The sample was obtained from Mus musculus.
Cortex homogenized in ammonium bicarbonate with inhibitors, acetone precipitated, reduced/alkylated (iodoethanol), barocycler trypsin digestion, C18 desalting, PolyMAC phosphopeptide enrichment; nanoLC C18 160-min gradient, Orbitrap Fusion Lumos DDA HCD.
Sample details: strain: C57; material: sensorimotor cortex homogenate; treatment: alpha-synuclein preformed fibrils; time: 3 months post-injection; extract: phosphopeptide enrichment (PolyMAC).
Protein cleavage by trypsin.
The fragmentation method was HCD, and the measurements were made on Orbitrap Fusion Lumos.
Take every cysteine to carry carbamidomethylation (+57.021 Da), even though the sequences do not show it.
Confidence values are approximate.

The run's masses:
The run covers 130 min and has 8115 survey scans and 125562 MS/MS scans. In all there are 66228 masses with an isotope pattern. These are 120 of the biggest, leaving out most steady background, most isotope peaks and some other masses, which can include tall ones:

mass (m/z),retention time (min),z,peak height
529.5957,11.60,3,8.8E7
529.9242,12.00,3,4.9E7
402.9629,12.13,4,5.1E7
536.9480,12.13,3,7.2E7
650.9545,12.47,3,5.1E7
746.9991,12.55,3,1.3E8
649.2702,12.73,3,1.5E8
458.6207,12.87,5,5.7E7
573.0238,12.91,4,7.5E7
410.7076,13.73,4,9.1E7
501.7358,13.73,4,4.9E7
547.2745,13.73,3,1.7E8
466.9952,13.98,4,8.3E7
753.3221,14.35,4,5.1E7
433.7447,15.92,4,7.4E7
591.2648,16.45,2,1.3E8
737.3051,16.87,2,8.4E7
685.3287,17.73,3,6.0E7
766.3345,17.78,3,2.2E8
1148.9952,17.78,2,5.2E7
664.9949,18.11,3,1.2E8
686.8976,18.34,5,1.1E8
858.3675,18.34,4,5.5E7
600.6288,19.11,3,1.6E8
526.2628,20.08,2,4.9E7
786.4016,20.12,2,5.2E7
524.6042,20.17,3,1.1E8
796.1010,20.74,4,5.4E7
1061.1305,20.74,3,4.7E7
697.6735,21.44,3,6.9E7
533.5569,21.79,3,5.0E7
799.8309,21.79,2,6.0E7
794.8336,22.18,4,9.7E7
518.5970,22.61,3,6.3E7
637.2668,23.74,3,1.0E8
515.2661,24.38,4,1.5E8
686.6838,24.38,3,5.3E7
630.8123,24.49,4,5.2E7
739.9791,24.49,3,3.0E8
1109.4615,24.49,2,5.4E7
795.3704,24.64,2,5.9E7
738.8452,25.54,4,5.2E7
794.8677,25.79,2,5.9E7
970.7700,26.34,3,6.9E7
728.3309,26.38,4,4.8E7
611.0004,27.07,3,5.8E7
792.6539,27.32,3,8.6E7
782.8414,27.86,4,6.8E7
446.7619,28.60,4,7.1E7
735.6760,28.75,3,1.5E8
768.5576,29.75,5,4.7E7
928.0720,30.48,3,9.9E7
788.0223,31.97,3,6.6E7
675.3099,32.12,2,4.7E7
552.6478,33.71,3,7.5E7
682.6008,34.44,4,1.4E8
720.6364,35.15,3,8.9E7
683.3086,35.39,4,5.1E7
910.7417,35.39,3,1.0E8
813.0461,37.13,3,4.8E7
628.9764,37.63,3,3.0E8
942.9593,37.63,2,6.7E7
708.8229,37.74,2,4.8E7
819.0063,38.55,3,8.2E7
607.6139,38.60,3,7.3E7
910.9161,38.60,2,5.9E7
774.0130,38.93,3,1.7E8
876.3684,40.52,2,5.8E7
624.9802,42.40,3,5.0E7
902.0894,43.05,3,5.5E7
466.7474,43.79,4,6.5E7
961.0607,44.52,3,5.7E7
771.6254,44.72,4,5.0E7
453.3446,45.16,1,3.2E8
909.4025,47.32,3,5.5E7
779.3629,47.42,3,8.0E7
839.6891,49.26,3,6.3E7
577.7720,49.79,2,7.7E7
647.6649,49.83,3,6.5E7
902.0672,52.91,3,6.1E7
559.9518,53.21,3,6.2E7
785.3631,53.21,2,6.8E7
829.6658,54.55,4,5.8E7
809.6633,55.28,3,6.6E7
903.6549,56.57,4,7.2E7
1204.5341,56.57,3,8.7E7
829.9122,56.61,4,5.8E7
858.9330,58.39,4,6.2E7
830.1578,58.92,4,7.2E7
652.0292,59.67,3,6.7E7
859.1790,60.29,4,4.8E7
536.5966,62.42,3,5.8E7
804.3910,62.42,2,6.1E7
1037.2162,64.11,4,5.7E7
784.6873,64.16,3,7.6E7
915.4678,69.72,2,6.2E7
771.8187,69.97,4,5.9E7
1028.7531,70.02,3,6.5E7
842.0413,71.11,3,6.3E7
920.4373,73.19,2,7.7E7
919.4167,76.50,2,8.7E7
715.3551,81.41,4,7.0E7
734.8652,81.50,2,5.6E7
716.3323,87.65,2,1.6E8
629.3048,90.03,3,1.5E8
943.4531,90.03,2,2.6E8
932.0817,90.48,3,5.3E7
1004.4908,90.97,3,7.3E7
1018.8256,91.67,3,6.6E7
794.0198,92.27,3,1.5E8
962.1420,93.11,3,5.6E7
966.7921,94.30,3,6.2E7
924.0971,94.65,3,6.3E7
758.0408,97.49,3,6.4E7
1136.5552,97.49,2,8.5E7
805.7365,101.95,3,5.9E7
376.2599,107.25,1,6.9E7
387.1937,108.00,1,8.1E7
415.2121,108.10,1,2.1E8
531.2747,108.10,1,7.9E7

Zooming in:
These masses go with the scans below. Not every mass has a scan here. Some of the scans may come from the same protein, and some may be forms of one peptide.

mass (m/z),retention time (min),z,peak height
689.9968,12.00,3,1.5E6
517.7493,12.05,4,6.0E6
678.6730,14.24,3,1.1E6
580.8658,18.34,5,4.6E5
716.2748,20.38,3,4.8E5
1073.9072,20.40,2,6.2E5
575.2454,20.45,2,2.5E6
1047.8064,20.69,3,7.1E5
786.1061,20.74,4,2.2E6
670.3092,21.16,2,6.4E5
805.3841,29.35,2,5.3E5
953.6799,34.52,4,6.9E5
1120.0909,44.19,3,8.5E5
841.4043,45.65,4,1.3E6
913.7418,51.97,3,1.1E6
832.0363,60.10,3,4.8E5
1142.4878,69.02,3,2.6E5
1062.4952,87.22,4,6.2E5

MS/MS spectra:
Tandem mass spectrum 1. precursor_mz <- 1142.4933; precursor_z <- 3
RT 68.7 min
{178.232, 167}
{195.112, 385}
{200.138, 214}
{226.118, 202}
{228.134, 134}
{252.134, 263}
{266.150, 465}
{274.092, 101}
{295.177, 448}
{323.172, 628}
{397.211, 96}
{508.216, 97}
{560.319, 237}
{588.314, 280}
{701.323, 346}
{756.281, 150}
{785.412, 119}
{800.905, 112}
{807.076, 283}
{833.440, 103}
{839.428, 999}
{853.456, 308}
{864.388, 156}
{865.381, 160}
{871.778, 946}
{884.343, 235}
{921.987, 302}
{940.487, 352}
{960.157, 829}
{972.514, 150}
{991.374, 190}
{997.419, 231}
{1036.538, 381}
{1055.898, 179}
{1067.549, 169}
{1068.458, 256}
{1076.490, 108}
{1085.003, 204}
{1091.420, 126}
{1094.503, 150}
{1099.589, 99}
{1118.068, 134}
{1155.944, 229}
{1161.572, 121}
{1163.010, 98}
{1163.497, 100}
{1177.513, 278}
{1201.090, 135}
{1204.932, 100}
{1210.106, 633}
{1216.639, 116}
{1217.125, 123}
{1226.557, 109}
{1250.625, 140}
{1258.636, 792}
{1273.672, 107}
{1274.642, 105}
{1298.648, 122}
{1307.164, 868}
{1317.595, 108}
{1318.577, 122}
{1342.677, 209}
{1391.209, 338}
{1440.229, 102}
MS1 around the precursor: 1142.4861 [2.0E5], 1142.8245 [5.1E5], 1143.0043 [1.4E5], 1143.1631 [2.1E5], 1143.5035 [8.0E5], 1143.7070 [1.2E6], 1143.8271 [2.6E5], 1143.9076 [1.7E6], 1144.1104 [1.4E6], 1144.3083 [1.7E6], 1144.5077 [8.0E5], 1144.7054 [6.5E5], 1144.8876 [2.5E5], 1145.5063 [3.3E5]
Putative peptide: NLNNSNLFSPVNHDSEDLAS[+79.9663]PSEYPENGER, 0.50; else NLNNSNLFS[+79.9663]PVNHDSEDLASPSEYPENGER, 0.05; else another sequence or form, 0.45
From: Nuclear pore complex protein Nup98-Nup96 (Nup98, Q6PFD9), if the peptide is right
Assigned peaks, assuming the first: a_2 = 200.138 | b_2 = 228.134 | y_6 = 701.323 | y_7 = 864.388 | y_10 = 1177.513 | y_12-H3PO4 = 1317.595

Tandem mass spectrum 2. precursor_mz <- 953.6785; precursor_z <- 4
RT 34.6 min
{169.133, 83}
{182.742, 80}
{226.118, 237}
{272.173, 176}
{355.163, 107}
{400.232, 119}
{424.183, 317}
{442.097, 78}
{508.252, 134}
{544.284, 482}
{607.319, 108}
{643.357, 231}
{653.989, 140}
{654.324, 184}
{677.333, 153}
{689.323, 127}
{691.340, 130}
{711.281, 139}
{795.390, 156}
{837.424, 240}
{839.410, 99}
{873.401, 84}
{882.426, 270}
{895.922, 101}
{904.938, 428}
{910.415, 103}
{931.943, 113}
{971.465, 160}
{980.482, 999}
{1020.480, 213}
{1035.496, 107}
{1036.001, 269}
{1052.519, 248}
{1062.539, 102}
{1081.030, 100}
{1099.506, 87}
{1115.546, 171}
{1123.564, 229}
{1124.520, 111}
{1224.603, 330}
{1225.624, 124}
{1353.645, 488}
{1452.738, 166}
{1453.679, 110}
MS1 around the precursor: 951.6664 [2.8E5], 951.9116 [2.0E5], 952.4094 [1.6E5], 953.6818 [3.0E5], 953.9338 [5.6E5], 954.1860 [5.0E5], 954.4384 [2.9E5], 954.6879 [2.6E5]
Putative peptide: MTPQES[+79.9663]PPASSSSSQAAQPVSSHVETASQGHVGSQPR, 0.40; else MT[+79.9663]PQESPPASSSSSQAAQPVSSHVETASQGHVGSQPR, 0.15; else MTPQESPPASSS[+79.9663]SSQAAQPVSSHVETASQGHVGSQPR, 0.05; else MTPQESPPAS[+79.9663]SSSSQAAQPVSSHVETASQGHVGSQPR, 0.05; else another sequence or form, 0.35
From: 5'-3' exoribonuclease 1 (Xrn1, P97789), if the peptide is right
Assigned peaks, assuming the first: int(PQ) = 226.118 | y_2 = 272.173 | int(PQE) = 355.163 | y_3 = 400.232 | int(PVSSH) = 508.252 | y_5 = 544.284 | int(PVSSHV) = 607.319 | y_6 = 643.357 | y_19 3+ = 653.989 | y_19 3+ 13C = 654.324 | y_13 2+ = 677.333 | y_15 2+ = 795.390 | y_8 = 837.424 | y_17 2+ = 882.426 | y_18 2+ = 931.943 | y_19-H2O 2+ = 971.465 | y_19 2+ = 980.482 | y_10-NH3 = 1035.496 | y_20-NH3 2+ = 1036.001 | y_10 = 1052.519 | y_22 2+ = 1115.546 | y_11 = 1123.564 | y_12 = 1224.603 | y_13 = 1353.645 | y_14 = 1452.738

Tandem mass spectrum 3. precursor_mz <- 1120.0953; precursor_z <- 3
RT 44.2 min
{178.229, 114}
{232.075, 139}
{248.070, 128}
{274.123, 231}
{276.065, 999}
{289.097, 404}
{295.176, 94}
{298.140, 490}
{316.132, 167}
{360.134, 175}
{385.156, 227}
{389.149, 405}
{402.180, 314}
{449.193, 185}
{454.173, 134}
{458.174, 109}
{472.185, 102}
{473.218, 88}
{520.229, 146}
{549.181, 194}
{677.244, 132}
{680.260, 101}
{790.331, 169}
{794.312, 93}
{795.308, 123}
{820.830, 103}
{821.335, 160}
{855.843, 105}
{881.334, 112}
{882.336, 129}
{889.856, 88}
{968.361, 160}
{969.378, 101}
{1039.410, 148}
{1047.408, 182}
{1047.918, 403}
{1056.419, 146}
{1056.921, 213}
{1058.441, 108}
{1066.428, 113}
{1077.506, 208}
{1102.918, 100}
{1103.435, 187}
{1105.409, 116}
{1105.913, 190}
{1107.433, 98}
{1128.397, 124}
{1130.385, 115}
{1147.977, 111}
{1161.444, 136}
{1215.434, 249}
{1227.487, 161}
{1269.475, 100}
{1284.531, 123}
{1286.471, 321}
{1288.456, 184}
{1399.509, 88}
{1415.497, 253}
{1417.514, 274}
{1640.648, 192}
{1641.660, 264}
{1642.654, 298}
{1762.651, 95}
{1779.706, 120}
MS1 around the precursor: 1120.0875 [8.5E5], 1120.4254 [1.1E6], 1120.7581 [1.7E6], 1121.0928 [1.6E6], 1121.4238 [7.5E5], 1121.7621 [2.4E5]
Putative peptide: DCLCQLCAQPMSSS[+79.9663]PKEASCSSNCAGCGR, 0.65; else DCLCQLCAQPMS[+79.9663]SSPKEASCSSNCAGCGR, 0.20; else DCLCQLCAQPMSS[+79.9663]SPKEASCSSNCAGCGR, 0.15
From: Actin-binding LIM protein 1 (Ablim1, Q8K4G5)
Assigned peaks, assuming the first: a_2 = 248.070 | b_2 = 276.065 | int(CAG) = 289.097 | int(PMS) = 316.132 | int(CAQ) = 360.134 | b_3 = 389.149 | int(LCQ) = 402.180 | y_4 = 449.193 | int(QLCA) = 473.218 | y_5 = 520.229 | b_4 = 549.181 | b_5 = 677.244 | y_6 = 680.260 | b_6 = 790.331 | y_7 = 794.312 | y_15 2+ = 820.830 | y_15 2+ 13C = 821.335 | y_8 = 881.334 | y_9 = 968.361 | y_20-H3PO4 2+ = 1056.419 | y_20-H3PO4 2+ 13C = 1056.921 | y_20 2+ = 1105.409 | y_20 2+ 13C = 1105.913 | b_19-NH3 2+ = 1107.433 | y_10 = 1128.397 | y_11 = 1215.434 | y_12 = 1286.471 | y_13 = 1415.497 | y_15 = 1640.648 | y_15 13C = 1641.660 | y_15 13C2 = 1642.654

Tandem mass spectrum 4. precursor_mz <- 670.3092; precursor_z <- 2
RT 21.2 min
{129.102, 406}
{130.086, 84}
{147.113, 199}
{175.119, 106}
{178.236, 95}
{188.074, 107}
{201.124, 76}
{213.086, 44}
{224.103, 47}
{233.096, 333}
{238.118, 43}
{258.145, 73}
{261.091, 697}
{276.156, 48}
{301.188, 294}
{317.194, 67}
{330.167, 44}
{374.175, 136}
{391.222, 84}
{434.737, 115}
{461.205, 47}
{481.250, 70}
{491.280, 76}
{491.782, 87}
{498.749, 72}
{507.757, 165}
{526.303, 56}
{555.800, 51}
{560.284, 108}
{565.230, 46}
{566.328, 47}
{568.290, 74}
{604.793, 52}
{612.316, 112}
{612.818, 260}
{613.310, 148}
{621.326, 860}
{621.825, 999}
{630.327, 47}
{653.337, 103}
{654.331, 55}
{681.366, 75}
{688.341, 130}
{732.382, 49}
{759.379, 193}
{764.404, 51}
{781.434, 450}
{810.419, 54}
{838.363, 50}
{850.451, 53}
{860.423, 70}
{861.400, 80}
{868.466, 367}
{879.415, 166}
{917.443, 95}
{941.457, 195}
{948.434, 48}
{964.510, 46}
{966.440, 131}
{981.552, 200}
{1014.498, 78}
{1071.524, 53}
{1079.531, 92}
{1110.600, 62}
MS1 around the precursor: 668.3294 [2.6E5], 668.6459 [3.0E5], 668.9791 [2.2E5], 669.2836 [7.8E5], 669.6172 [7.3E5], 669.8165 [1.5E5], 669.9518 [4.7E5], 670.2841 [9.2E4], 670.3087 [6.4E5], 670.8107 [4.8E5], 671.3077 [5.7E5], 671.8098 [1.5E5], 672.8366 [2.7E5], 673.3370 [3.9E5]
Putative peptide: MELSPSRAS[+79.9663]PGK, 0.80; else MELSPS[+79.9663]RASPGK, 0.20
From: Palmdelphin (Palmd, Q9JHU2)
Assigned peaks, assuming the first: y_1-H2O = 129.102 | y_1-NH3 = 130.086 | y_1 = 147.113 | int(LS) = 201.124 | a_2 = 233.096 | b_2 = 261.091 | y_3 = 301.188 | int(ELS) = 330.167 | b_3 = 374.175 | y_8-H3PO4 2+ = 391.222 | y_9-H3PO4 2+ = 434.737 | b_4 = 461.205 | y_10-H3PO4 2+ = 491.280 | y_10-H3PO4 2+ 13C = 491.782 | y_11-H3PO4 2+ = 555.800 | y_11 2+ = 604.793 | p-H3PO4 2+ = 621.326 | p-H3PO4 2+ 13C = 621.825 | y_8-H3PO4 = 781.434 | y_8-H2O = 861.400 | y_9-H3PO4 = 868.466 | y_8 = 879.415 | b_9-H3PO4 = 941.457 | y_9-H2O = 948.434 | y_9 = 966.440 | y_10-H3PO4 = 981.552 | y_10 = 1079.531 | y_11-H3PO4 = 1110.600

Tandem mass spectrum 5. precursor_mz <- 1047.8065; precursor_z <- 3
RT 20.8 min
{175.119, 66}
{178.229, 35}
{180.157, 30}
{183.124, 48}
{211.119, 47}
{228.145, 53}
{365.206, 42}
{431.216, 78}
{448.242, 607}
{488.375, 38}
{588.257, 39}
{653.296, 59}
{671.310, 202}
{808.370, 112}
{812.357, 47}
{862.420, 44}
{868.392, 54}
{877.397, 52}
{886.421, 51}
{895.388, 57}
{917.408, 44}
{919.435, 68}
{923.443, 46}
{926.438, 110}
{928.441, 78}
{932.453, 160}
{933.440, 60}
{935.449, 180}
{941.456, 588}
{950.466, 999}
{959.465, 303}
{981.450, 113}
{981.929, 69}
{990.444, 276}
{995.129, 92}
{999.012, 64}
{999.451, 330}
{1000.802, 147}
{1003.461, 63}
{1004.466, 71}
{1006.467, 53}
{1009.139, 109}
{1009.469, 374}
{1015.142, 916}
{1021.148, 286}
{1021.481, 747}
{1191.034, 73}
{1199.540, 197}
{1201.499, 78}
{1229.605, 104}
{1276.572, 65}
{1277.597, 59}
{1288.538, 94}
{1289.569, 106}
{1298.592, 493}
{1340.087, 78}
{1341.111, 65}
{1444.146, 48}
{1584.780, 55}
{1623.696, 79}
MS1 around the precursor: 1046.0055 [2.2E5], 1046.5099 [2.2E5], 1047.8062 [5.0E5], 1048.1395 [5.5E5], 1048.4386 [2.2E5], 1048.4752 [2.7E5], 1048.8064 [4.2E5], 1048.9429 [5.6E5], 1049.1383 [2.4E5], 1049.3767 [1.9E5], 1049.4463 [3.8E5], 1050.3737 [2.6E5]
Putative peptide: RAHT[+79.9663]PTPGIYMGRPTHSGGGGGGGGGGGGGGGGGGR, 0.80; else RAHTPT[+79.9663]PGIYMGRPTHSGGGGGGGGGGGGGGGGGGR, 0.05
From: Transformer-2 protein homolog alpha (Tra2a, E9QP00)
Assigned peaks, assuming the first: y_1 = 175.119 | b_2-NH3 = 211.119 | b_2 = 228.145 | b_3 = 365.206 | b_4-H3PO4 = 448.242 | b_11 2+ = 653.296 | b_14 2+ = 808.370 | y_23 2+ = 812.357 | b_18-H3PO4 2+ = 950.466 | b_18-H2O 2+ = 990.444 | b_18 2+ = 999.451 | p-H3PO4 3+ = 1015.142 | y_30-NH3 2+ = 1191.034 | y_30 2+ = 1199.540 | y_19 = 1201.499 | y_20 = 1288.538 | y_32-H2O 2+ = 1289.569 | y_32 2+ = 1298.592 | y_33-H3PO4 2+ = 1340.087 | y_35-H3PO4 2+ = 1444.146 | y_23 = 1623.696

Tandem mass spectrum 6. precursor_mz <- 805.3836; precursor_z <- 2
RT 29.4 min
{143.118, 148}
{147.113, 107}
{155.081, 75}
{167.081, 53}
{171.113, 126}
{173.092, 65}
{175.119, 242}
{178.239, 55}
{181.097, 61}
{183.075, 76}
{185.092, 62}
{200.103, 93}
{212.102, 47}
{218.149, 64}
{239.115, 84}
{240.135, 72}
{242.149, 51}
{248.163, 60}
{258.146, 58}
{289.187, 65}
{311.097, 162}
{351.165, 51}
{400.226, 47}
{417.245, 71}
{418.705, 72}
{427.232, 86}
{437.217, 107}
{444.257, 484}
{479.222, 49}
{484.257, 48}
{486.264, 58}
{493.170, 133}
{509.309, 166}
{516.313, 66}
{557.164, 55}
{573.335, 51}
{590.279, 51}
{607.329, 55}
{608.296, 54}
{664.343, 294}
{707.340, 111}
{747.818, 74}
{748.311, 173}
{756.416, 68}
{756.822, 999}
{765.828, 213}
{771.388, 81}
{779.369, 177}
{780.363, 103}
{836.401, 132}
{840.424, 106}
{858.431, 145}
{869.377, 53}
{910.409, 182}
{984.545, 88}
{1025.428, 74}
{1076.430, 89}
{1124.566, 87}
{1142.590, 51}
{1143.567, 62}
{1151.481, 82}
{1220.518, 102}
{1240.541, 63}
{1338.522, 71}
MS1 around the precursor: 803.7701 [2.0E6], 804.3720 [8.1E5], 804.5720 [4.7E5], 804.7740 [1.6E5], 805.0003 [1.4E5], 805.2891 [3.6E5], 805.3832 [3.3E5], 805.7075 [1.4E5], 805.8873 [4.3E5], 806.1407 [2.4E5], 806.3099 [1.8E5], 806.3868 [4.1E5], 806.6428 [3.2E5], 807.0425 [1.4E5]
Putative peptide: AVAQGNLSS[+79.9663]ADVQAAK, 0.90; else AVAQGNLS[+79.9663]SADVQAAK, 0.05
From: Cytochrome b-c1 complex subunit 2, mitochondrial (Uqcrc2, Q9DB77)
Assigned peaks, assuming the first: a_2 = 143.118 | y_1 = 147.113 | b_2 = 171.113 | y_2 = 218.149 | b_3 = 242.149 | y_3 = 289.187 | y_4 = 417.245 | b_5 = 427.232 | y_10-H3PO4 2+ = 486.264 | y_5 = 516.313 | y_9-H3PO4 = 858.431 | y_8 = 869.377 | b_11-H2O = 1076.430

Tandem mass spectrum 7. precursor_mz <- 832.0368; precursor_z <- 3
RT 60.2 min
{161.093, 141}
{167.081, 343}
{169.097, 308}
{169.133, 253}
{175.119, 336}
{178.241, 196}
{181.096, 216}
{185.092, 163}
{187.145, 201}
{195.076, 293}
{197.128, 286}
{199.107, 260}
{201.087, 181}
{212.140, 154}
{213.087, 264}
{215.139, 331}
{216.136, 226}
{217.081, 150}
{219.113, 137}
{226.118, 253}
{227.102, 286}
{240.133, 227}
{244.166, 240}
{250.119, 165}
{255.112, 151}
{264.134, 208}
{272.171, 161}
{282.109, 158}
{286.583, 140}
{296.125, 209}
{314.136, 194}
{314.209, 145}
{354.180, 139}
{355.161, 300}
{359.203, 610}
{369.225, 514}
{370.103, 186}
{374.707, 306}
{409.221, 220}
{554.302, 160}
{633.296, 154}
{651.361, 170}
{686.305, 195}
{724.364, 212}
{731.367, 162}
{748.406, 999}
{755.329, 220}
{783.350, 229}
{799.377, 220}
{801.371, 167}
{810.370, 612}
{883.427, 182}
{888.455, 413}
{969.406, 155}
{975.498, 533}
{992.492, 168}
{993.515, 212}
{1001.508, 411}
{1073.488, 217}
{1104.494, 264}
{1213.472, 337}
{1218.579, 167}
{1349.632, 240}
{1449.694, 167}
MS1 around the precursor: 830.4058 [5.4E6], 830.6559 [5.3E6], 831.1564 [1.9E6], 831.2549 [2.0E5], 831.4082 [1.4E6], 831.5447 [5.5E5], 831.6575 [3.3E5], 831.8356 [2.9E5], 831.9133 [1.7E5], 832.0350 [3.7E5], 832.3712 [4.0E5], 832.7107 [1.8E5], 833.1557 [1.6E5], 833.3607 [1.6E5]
Putative peptide: TSPDTTFAEPTCLSAS[+79.9663]PPNAPPR, 0.90
From: Rho GTPase-activating protein 10 (Arhgap10, Q6Y5D8)
Assigned peaks: a_2 = 161.093 | y_1 = 175.119 | y_2 = 272.171 | int(PDT-H2O) = 296.125 | int(PDT) = 314.136 | y_3 = 369.225 | y_7 2+ = 374.707 | y_8-H3PO4 2+ = 409.221 | y_5 = 554.302 | y_6 = 651.361 | y_7 = 748.406 | p-H3PO4 3+ = 799.377 | y_9-H3PO4 = 888.455 | y_9-NH3 = 969.406 | y_10-H3PO4 = 975.498 | y_10 = 1073.488

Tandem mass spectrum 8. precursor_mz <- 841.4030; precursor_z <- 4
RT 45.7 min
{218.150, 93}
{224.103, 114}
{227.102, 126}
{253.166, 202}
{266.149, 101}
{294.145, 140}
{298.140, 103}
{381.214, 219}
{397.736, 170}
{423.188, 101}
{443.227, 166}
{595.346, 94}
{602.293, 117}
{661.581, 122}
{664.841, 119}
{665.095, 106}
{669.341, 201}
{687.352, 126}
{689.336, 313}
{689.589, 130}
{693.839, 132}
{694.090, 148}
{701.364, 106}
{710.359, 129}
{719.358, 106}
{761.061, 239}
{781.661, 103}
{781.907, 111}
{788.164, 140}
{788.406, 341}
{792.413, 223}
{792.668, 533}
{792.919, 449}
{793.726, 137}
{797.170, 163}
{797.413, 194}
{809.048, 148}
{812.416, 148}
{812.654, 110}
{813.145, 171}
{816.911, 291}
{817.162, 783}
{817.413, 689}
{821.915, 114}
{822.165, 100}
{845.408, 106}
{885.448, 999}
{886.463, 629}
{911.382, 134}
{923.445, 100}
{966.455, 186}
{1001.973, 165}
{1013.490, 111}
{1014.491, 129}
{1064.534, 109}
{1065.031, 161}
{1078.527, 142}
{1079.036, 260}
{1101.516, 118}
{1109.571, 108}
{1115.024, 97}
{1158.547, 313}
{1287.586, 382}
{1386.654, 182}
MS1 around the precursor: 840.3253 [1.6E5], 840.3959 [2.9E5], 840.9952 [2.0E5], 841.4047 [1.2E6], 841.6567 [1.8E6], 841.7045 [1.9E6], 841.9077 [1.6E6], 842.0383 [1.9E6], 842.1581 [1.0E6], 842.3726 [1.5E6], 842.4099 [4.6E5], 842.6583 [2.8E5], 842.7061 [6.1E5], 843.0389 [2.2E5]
Putative peptide: LRPTRTS[+79.9663]SESIYSRPGSSIPGS[+79.9663]PGHTIYAK, 0.25; else LRPT[+79.9663]RTSSESIYSRPGSSIPGS[+79.9663]PGHTIYAK, 0.10; else LRPTRTSSESIY[+79.9663]SRPGSSIPGS[+79.9663]PGHTIYAK, 0.10; else LRPTRT[+79.9663]SSESIYSRPGSSIPGS[+79.9663]PGHTIYAK, 0.10; else another sequence or form, 0.45
From: a variant or close relative of Actin-binding LIM protein 1 (Ablim1, Q8K4G5), if the peptide is right
Assigned peaks, assuming the first: y_2 = 218.150 | b_2-NH3 = 253.166 | y_3 = 381.214 | b_7-H3PO4 2+ = 397.736 | y_5 = 595.346 | y_17 3+ = 602.293 | b_12-H3PO4 2+ = 687.352 | b_19 3+ = 719.358 | p-H3PO4 4+ = 816.911 | p-H3PO4 4+ 13C = 817.162 | p-H3PO4 4+ 13C2 = 817.413 | y_8 = 886.463 | b_18-NH3 2+ = 1013.490 | b_19 2+ = 1078.527 | b_19 2+ 13C = 1079.036 | y_11-H3PO4 = 1109.571 | b_23 2+ = 1287.586

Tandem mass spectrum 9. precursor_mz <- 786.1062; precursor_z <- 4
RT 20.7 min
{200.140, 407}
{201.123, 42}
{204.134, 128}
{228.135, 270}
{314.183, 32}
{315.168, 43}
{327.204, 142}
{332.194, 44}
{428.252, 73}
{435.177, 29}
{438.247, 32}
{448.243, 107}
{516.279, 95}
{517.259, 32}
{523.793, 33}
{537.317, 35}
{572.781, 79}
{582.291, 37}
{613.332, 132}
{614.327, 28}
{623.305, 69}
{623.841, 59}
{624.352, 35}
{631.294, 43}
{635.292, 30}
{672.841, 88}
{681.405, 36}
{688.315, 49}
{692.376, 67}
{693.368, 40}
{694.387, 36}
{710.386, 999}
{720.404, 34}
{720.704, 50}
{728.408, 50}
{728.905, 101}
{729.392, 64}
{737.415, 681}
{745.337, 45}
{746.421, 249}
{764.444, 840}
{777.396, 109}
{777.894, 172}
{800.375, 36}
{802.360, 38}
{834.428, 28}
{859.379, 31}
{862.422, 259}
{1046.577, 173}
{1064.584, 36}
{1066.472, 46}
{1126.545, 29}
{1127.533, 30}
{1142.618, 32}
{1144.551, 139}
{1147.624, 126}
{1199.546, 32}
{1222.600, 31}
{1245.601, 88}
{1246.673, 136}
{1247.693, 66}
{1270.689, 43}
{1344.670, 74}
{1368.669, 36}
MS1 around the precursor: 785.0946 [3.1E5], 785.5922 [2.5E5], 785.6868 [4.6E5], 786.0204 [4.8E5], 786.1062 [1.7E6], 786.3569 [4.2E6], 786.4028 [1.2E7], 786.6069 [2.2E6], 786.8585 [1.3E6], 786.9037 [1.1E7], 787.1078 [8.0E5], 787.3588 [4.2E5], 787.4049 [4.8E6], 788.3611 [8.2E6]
Putative peptide: RAHT[+79.9663]PTPGIYMGRPTHSGGGGGGGGGGGGGGGGGGR, 0.40; else RAHTPT[+79.9663]PGIYMGRPTHSGGGGGGGGGGGGGGGGGGR, 0.15; else another sequence or form, 0.45
From: Transformer-2 protein homolog alpha (Tra2a, E9QP00), if the peptide is right
Assigned peaks, assuming the first: b_4-H3PO4 = 448.243 | y_9 = 631.294 | y_10 = 688.315 | y_11 = 745.337 | y_12 = 802.360 | y_13 = 859.379 | y_30 2+ = 1199.546

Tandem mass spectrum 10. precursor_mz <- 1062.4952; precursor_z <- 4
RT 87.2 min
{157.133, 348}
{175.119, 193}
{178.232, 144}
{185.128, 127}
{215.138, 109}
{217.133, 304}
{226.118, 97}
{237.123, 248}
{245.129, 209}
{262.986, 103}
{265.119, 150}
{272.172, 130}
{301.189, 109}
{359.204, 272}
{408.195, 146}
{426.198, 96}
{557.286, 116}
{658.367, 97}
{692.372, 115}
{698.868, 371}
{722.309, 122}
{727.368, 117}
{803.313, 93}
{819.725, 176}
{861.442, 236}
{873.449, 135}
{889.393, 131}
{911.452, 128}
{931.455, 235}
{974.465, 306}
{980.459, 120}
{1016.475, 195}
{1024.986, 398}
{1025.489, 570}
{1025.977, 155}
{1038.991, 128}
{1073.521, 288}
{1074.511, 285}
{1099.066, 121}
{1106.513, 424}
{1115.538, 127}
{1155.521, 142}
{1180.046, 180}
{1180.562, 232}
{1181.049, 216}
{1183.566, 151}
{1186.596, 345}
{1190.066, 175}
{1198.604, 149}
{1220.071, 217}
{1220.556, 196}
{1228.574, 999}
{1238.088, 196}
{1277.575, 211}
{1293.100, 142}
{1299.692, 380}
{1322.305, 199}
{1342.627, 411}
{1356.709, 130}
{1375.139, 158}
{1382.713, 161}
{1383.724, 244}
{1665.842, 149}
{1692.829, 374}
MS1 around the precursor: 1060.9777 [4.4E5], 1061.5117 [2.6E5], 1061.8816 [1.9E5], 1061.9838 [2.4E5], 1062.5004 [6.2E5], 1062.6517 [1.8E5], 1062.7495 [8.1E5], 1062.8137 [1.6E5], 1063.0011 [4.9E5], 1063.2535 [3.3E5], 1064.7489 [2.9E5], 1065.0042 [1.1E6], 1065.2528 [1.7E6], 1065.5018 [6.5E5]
Putative peptide: AIYDIERPDLITYEPFYTSGYEDKQERQS[+79.9663]LGESPR picked at isotope +1, 0.55; else AIYDIERPDLITYEPFYTSGYEDKQERQSLGES[+79.9663]PR picked at isotope +1, 0.25; else AIYDIERPDLITYEPFYTS[+79.9663]GYEDKQERQSLGESPR picked at isotope +1, 0.05
From: Actin-binding LIM protein 1 (Ablim1, Q8K4G5)
Assigned peaks, assuming the first: a_2 = 157.133 | y_1 = 175.119 | b_2 = 185.128 | int(IT) = 215.138 | int(PF-CO) = 217.133 | int(TY-CO) = 237.123 | int(PF) = 245.129 | int(TY) = 265.119 | y_2 = 272.172 | y_3 = 359.204 | b_12-NH3 2+ = 692.372 | y_12-H3PO4 2+ = 698.868 | y_7-H3PO4 = 727.368 | b_7 = 861.442 | y_17-H3PO4 2+ = 974.465 | y_18-H3PO4 2+ = 1024.986 | y_18-H3PO4 2+ 13C = 1025.489 | b_9 = 1073.521 | y_19-H3PO4 2+ = 1106.513 | y_19 2+ = 1155.521 | y_20-H3PO4 2+ = 1180.046 | b_10 = 1186.596 | y_10-H2O = 1220.556 | y_21-H3PO4 2+ = 1228.574 | y_21 2+ = 1277.575 | y_22-H3PO4 2+ = 1293.100 | b_11 = 1299.692 | b_12-H2O = 1382.713 | b_12-NH3 = 1383.724 | b_14 = 1692.829

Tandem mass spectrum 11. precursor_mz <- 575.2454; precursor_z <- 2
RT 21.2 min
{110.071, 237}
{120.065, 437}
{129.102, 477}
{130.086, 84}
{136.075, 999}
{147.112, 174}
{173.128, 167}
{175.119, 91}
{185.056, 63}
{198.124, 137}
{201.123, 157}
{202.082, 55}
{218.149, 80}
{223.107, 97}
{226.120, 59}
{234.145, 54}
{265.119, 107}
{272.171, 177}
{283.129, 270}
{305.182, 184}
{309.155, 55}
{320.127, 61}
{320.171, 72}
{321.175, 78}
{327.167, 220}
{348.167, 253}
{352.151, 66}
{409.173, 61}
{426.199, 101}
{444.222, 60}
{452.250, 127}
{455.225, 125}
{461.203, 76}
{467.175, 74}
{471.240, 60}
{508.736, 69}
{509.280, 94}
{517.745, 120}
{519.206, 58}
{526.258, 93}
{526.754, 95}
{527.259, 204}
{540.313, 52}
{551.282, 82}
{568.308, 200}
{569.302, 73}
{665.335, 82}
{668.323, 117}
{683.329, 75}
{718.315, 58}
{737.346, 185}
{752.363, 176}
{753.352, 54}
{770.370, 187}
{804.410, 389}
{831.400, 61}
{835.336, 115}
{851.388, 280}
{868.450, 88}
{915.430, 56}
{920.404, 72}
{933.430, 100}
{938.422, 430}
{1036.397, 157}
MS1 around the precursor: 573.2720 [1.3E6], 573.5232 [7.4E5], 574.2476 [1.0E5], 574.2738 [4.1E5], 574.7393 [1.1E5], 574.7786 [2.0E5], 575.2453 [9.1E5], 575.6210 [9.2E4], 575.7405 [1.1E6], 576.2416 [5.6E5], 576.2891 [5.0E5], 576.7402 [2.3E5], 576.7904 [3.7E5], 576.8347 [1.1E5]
Putative peptide: ISNS[+79.9663]SEFSAK, 0.95
From: Pleckstrin and Sec7 domain containing 3 (Psd3, Q8C0E9)
Assigned peaks: y_1-H2O = 129.102 | y_1-NH3 = 130.086 | y_1 = 147.112 | a_2 = 173.128 | b_2 = 201.123 | y_2 = 218.149 | y_3 = 305.182 | y_8-H3PO4 2+ = 426.199 | y_4 = 452.250 | p-H3PO4 2+ = 526.258 | y_6 = 668.323 | y_7-H3PO4 = 737.346 | y_8-H3PO4 = 851.388 | y_9-H3PO4 = 938.422 | y_9 = 1036.397

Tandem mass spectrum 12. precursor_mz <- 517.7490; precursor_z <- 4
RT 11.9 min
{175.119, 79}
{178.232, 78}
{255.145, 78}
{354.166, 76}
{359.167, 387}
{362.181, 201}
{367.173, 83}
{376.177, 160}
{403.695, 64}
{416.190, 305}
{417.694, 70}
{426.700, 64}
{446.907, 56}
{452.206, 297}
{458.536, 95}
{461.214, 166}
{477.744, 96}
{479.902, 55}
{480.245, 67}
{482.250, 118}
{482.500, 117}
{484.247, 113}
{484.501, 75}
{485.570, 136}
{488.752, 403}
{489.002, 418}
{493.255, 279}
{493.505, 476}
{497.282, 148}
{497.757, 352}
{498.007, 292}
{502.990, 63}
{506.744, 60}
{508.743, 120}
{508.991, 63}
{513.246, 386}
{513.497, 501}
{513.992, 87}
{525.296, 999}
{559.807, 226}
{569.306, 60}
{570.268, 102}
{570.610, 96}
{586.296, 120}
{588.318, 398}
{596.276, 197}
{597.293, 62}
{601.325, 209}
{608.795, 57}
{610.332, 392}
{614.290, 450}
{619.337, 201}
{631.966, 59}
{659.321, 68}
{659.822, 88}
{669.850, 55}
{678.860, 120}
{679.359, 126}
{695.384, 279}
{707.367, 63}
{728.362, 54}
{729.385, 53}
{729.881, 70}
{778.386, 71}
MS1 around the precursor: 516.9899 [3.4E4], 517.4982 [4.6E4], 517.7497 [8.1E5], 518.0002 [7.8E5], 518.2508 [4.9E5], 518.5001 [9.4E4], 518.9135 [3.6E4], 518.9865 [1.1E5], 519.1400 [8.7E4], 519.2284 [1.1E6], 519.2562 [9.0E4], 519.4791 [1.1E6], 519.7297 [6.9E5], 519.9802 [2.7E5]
Putative peptide: RSN[+0.9840]GPTHTS[+79.9663]PTRPTPQPR, 0.90
From: Palmdelphin (Palmd, Q9JHU2)
Assigned peaks: y_1 = 175.119 | y_2-NH3 = 255.145 | b_3 = 359.167 | b_7-H2O 2+ = 367.173 | b_7 2+ = 376.177 | b_4 = 416.190 | b_8-H2O 2+ = 417.694 | b_8 2+ = 426.700 | b_12 3+ = 458.536 | b_9-H3PO4 2+ = 461.214 | y_12 3+ = 485.570 | p-H3PO4 4+ = 493.255 | p-H3PO4 4+ 13C = 493.505 | y_4 = 497.282 | b_5 = 513.246 | p-NH3 4+ = 513.497 | y_9 2+ = 525.296 | y_10-H3PO4 2+ = 559.807 | y_15 3+ = 570.610 | a_6 = 586.296 | b_6-H2O = 596.276 | y_10 2+ = 608.795 | y_11-H3PO4 2+ = 610.332 | b_6 = 614.290 | b_17 3+ = 631.966 | y_11 2+ = 659.321 | y_11 2+ 13C = 659.822 | y_12-H3PO4 2+ = 678.860 | y_12-H3PO4 2+ 13C = 679.359 | y_6 = 695.384 | y_13-H3PO4 2+ = 729.385 | y_13-H3PO4 2+ 13C = 729.881

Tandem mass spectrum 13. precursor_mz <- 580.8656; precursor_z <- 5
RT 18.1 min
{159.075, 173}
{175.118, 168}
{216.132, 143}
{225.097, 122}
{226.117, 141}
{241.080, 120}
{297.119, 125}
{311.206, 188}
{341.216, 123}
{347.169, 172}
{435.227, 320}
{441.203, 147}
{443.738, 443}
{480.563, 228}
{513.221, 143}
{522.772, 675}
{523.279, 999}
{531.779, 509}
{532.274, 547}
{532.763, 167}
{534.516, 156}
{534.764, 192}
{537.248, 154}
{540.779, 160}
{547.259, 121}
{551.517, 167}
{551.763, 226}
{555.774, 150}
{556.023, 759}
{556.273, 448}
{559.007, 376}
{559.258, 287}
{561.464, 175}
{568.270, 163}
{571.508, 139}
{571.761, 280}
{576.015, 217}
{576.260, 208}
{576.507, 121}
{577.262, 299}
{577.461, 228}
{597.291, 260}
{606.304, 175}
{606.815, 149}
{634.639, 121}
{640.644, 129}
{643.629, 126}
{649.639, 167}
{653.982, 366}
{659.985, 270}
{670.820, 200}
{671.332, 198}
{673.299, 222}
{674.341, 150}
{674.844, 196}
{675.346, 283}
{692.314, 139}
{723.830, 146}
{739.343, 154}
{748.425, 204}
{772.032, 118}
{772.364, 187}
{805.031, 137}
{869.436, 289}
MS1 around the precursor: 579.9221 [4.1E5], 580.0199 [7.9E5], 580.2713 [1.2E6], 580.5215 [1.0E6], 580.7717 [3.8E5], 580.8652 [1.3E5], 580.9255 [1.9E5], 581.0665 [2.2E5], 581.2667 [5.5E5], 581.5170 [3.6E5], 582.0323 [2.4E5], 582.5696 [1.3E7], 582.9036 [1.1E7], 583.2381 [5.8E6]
Putative peptide: HSY[+79.9663]TPTTSRSPQHFHRPGNEPSSGR, 0.60; else HSYT[+79.9663]PTTSRSPQHFHRPGNEPSSGR, 0.20; else another sequence or form, 0.20
From: a variant or close relative of Actin-binding LIM protein 1 (Ablim1, Q8K4G5), if the peptide is right
Assigned peaks, assuming the first: y_1 = 175.118 | b_2 = 225.097 | y_15 3+ = 568.270 | p-H2O 5+ = 577.262 | p-NH3 5+ = 577.461 | y_11 2+ = 597.291 | y_12 2+ = 670.820 | y_13 2+ = 739.343

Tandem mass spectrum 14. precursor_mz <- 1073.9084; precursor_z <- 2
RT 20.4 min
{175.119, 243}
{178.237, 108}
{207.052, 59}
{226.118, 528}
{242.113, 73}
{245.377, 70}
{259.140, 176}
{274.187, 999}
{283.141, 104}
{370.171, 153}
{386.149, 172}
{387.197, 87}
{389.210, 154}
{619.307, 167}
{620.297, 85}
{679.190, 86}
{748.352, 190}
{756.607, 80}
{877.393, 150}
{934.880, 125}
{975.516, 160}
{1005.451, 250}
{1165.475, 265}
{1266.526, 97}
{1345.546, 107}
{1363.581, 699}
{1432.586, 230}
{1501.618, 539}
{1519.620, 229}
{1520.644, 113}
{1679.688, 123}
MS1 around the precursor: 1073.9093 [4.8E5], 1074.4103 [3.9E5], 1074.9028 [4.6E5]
Putative peptide: SGPQCSS[+79.9663]PTCQEETEDVR, 0.85; else SGPQCS[+79.9663]SPTCQEETEDVR, 0.15
From: Palmdelphin (Palmd, Q9JHU2)
Assigned peaks, assuming the first: y_1 = 175.119 | int(PQ) = 226.118 | b_3 = 242.113 | y_2 = 274.187 | int(GPQ) = 283.141 | b_4 = 370.171 | int(PQC) = 386.149 | y_3 = 389.210 | y_5 = 619.307 | y_6 = 748.352 | y_7 = 877.393 | y_8 = 1005.451 | y_9 = 1165.475 | y_10 = 1266.526 | y_11-H2O = 1345.546 | y_11 = 1363.581 | y_12-H3PO4 = 1432.586 | y_13-H3PO4 = 1519.620 | y_14-H3PO4 = 1679.688

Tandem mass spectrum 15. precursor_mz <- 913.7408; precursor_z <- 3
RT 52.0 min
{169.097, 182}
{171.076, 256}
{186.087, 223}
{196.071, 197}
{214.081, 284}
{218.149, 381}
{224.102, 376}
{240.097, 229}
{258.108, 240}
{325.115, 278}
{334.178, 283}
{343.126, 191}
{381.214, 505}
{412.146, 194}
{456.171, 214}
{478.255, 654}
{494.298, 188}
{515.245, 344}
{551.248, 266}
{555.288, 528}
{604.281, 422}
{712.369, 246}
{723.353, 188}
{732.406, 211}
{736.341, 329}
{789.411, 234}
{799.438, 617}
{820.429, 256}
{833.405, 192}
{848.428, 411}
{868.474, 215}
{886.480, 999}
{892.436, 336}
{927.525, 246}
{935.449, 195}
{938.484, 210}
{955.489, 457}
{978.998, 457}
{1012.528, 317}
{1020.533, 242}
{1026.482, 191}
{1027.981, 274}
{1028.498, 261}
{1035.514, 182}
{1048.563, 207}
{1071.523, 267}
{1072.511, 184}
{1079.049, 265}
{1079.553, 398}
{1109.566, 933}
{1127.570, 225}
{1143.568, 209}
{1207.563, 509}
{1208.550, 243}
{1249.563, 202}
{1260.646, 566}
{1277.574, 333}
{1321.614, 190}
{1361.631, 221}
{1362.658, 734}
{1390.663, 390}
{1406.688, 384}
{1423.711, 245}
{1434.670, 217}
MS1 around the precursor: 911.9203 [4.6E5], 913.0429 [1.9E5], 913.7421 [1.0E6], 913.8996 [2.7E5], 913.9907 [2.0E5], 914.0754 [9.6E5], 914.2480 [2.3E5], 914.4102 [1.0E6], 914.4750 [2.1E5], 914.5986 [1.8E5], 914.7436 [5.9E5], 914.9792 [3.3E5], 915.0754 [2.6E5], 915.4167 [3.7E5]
Putative peptide: TS[+79.9663]SESIYSRPGSSIPGS[+79.9663]PGHTIYAK, 0.60; else T[+79.9663]SSESIYSRPGSSIPGS[+79.9663]PGHTIYAK, 0.25; else TSS[+79.9663]ESIYSRPGSSIPGS[+79.9663]PGHTIYAK, 0.10
From: Actin-binding LIM protein 1 (Ablim1, Q8K4G5)
Assigned peaks, assuming the first: b_2-H3PO4 = 171.076 | y_2 = 218.149 | b_3-H3PO4 = 258.108 | y_3 = 381.214 | y_9-H3PO4 2+ = 478.255 | y_4 = 494.298 | y_11-H3PO4 2+ = 555.288 | y_11 2+ = 604.281 | y_6 = 732.406 | y_8-H2O = 868.474 | y_8 = 886.480 | y_9-H3PO4 = 955.489 | y_19-H3PO4 2+ = 978.998 | y_10-H3PO4 = 1012.528 | y_19 2+ = 1027.981 | y_21-H3PO4 2+ = 1079.049 | y_21-H3PO4 2+ 13C = 1079.553 | y_11-H3PO4 = 1109.566 | y_22-H3PO4 2+ = 1143.568 | y_11 = 1207.563 | b_13-H3PO4 = 1321.614 | b_14-H3PO4 = 1434.670

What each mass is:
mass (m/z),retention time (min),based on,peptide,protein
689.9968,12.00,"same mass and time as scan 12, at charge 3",RSN[+0.9840]GPTHTS[+79.9663]PTRPTPQPR,Palmd
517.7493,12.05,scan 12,RSN[+0.9840]GPTHTS[+79.9663]PTRPTPQPR,Palmd
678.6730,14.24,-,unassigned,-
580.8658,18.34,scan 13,HSY[+79.9663]TPTTSRSPQHFHRPGNEPSSGR (uncertain),"a variant or close relative of Ablim1, if the peptide is right"
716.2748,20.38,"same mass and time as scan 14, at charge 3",SGPQCSS[+79.9663]PTCQEETEDVR (site uncertain),Palmd
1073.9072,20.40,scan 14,SGPQCSS[+79.9663]PTCQEETEDVR (site uncertain),Palmd
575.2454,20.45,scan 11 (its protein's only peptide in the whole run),ISNS[+79.9663]SEFSAK,Psd3 (rests on one peptide)
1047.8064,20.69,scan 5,RAHT[+79.9663]PTPGIYMGRPTHSGGGGGGGGGGGGGGGGGGR (site uncertain),Tra2a
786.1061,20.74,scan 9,RAHT[+79.9663]PTPGIYMGRPTHSGGGGGGGGGGGGGGGGGGR (only a guess),"Tra2a, if the peptide is right"
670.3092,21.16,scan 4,MELSPSRAS[+79.9663]PGK (site uncertain),Palmd
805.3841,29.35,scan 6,AVAQGNLSS[+79.9663]ADVQAAK (site uncertain),Uqcrc2
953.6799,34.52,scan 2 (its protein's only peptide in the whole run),MTPQES[+79.9663]PPASSSSSQAAQPVSSHVETASQGHVGSQPR (only a guess),"Xrn1, if the peptide is right (rests on one peptide)"
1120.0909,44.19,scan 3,DCLCQLCAQPMSSS[+79.9663]PKEASCSSNCAGCGR (site uncertain),Ablim1
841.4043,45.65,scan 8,LRPTRTS[+79.9663]SESIYSRPGSSIPGS[+79.9663]PGHTIYAK (only a guess),"a variant or close relative of Ablim1, if the peptide is right"
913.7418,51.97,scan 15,TS[+79.9663]SESIYSRPGSSIPGS[+79.9663]PGHTIYAK (site uncertain),Ablim1
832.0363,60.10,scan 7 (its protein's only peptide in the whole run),TSPDTTFAEPTCLSAS[+79.9663]PPNAPPR,Arhgap10 (rests on one peptide)
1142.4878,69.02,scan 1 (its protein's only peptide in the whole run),NLNNSNLFSPVNHDSEDLAS[+79.9663]PSEYPENGER (only a guess),"Nup98, if the peptide is right (rests on one peptide)"
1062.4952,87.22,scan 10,AIYDIERPDLITYEPFYTSGYEDKQERQS[+79.9663]LGESPR picked at isotope +1 (site uncertain),Ablim1

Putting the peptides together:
- Scans 3, 10 and 15: 3 peptides of Actin-binding LIM protein 1 (Ablim1, Q8K4G5). These scans cover residues 203-231, 395-419 and 438-472 of its 861 residues. Scans 8 and 13 may belong here too.
- Scans 4, 12 and 14: 3 peptides of Palmdelphin (Palmd, Q9JHU2). These scans cover residues 313-330 and 367-396 of its 551 residues.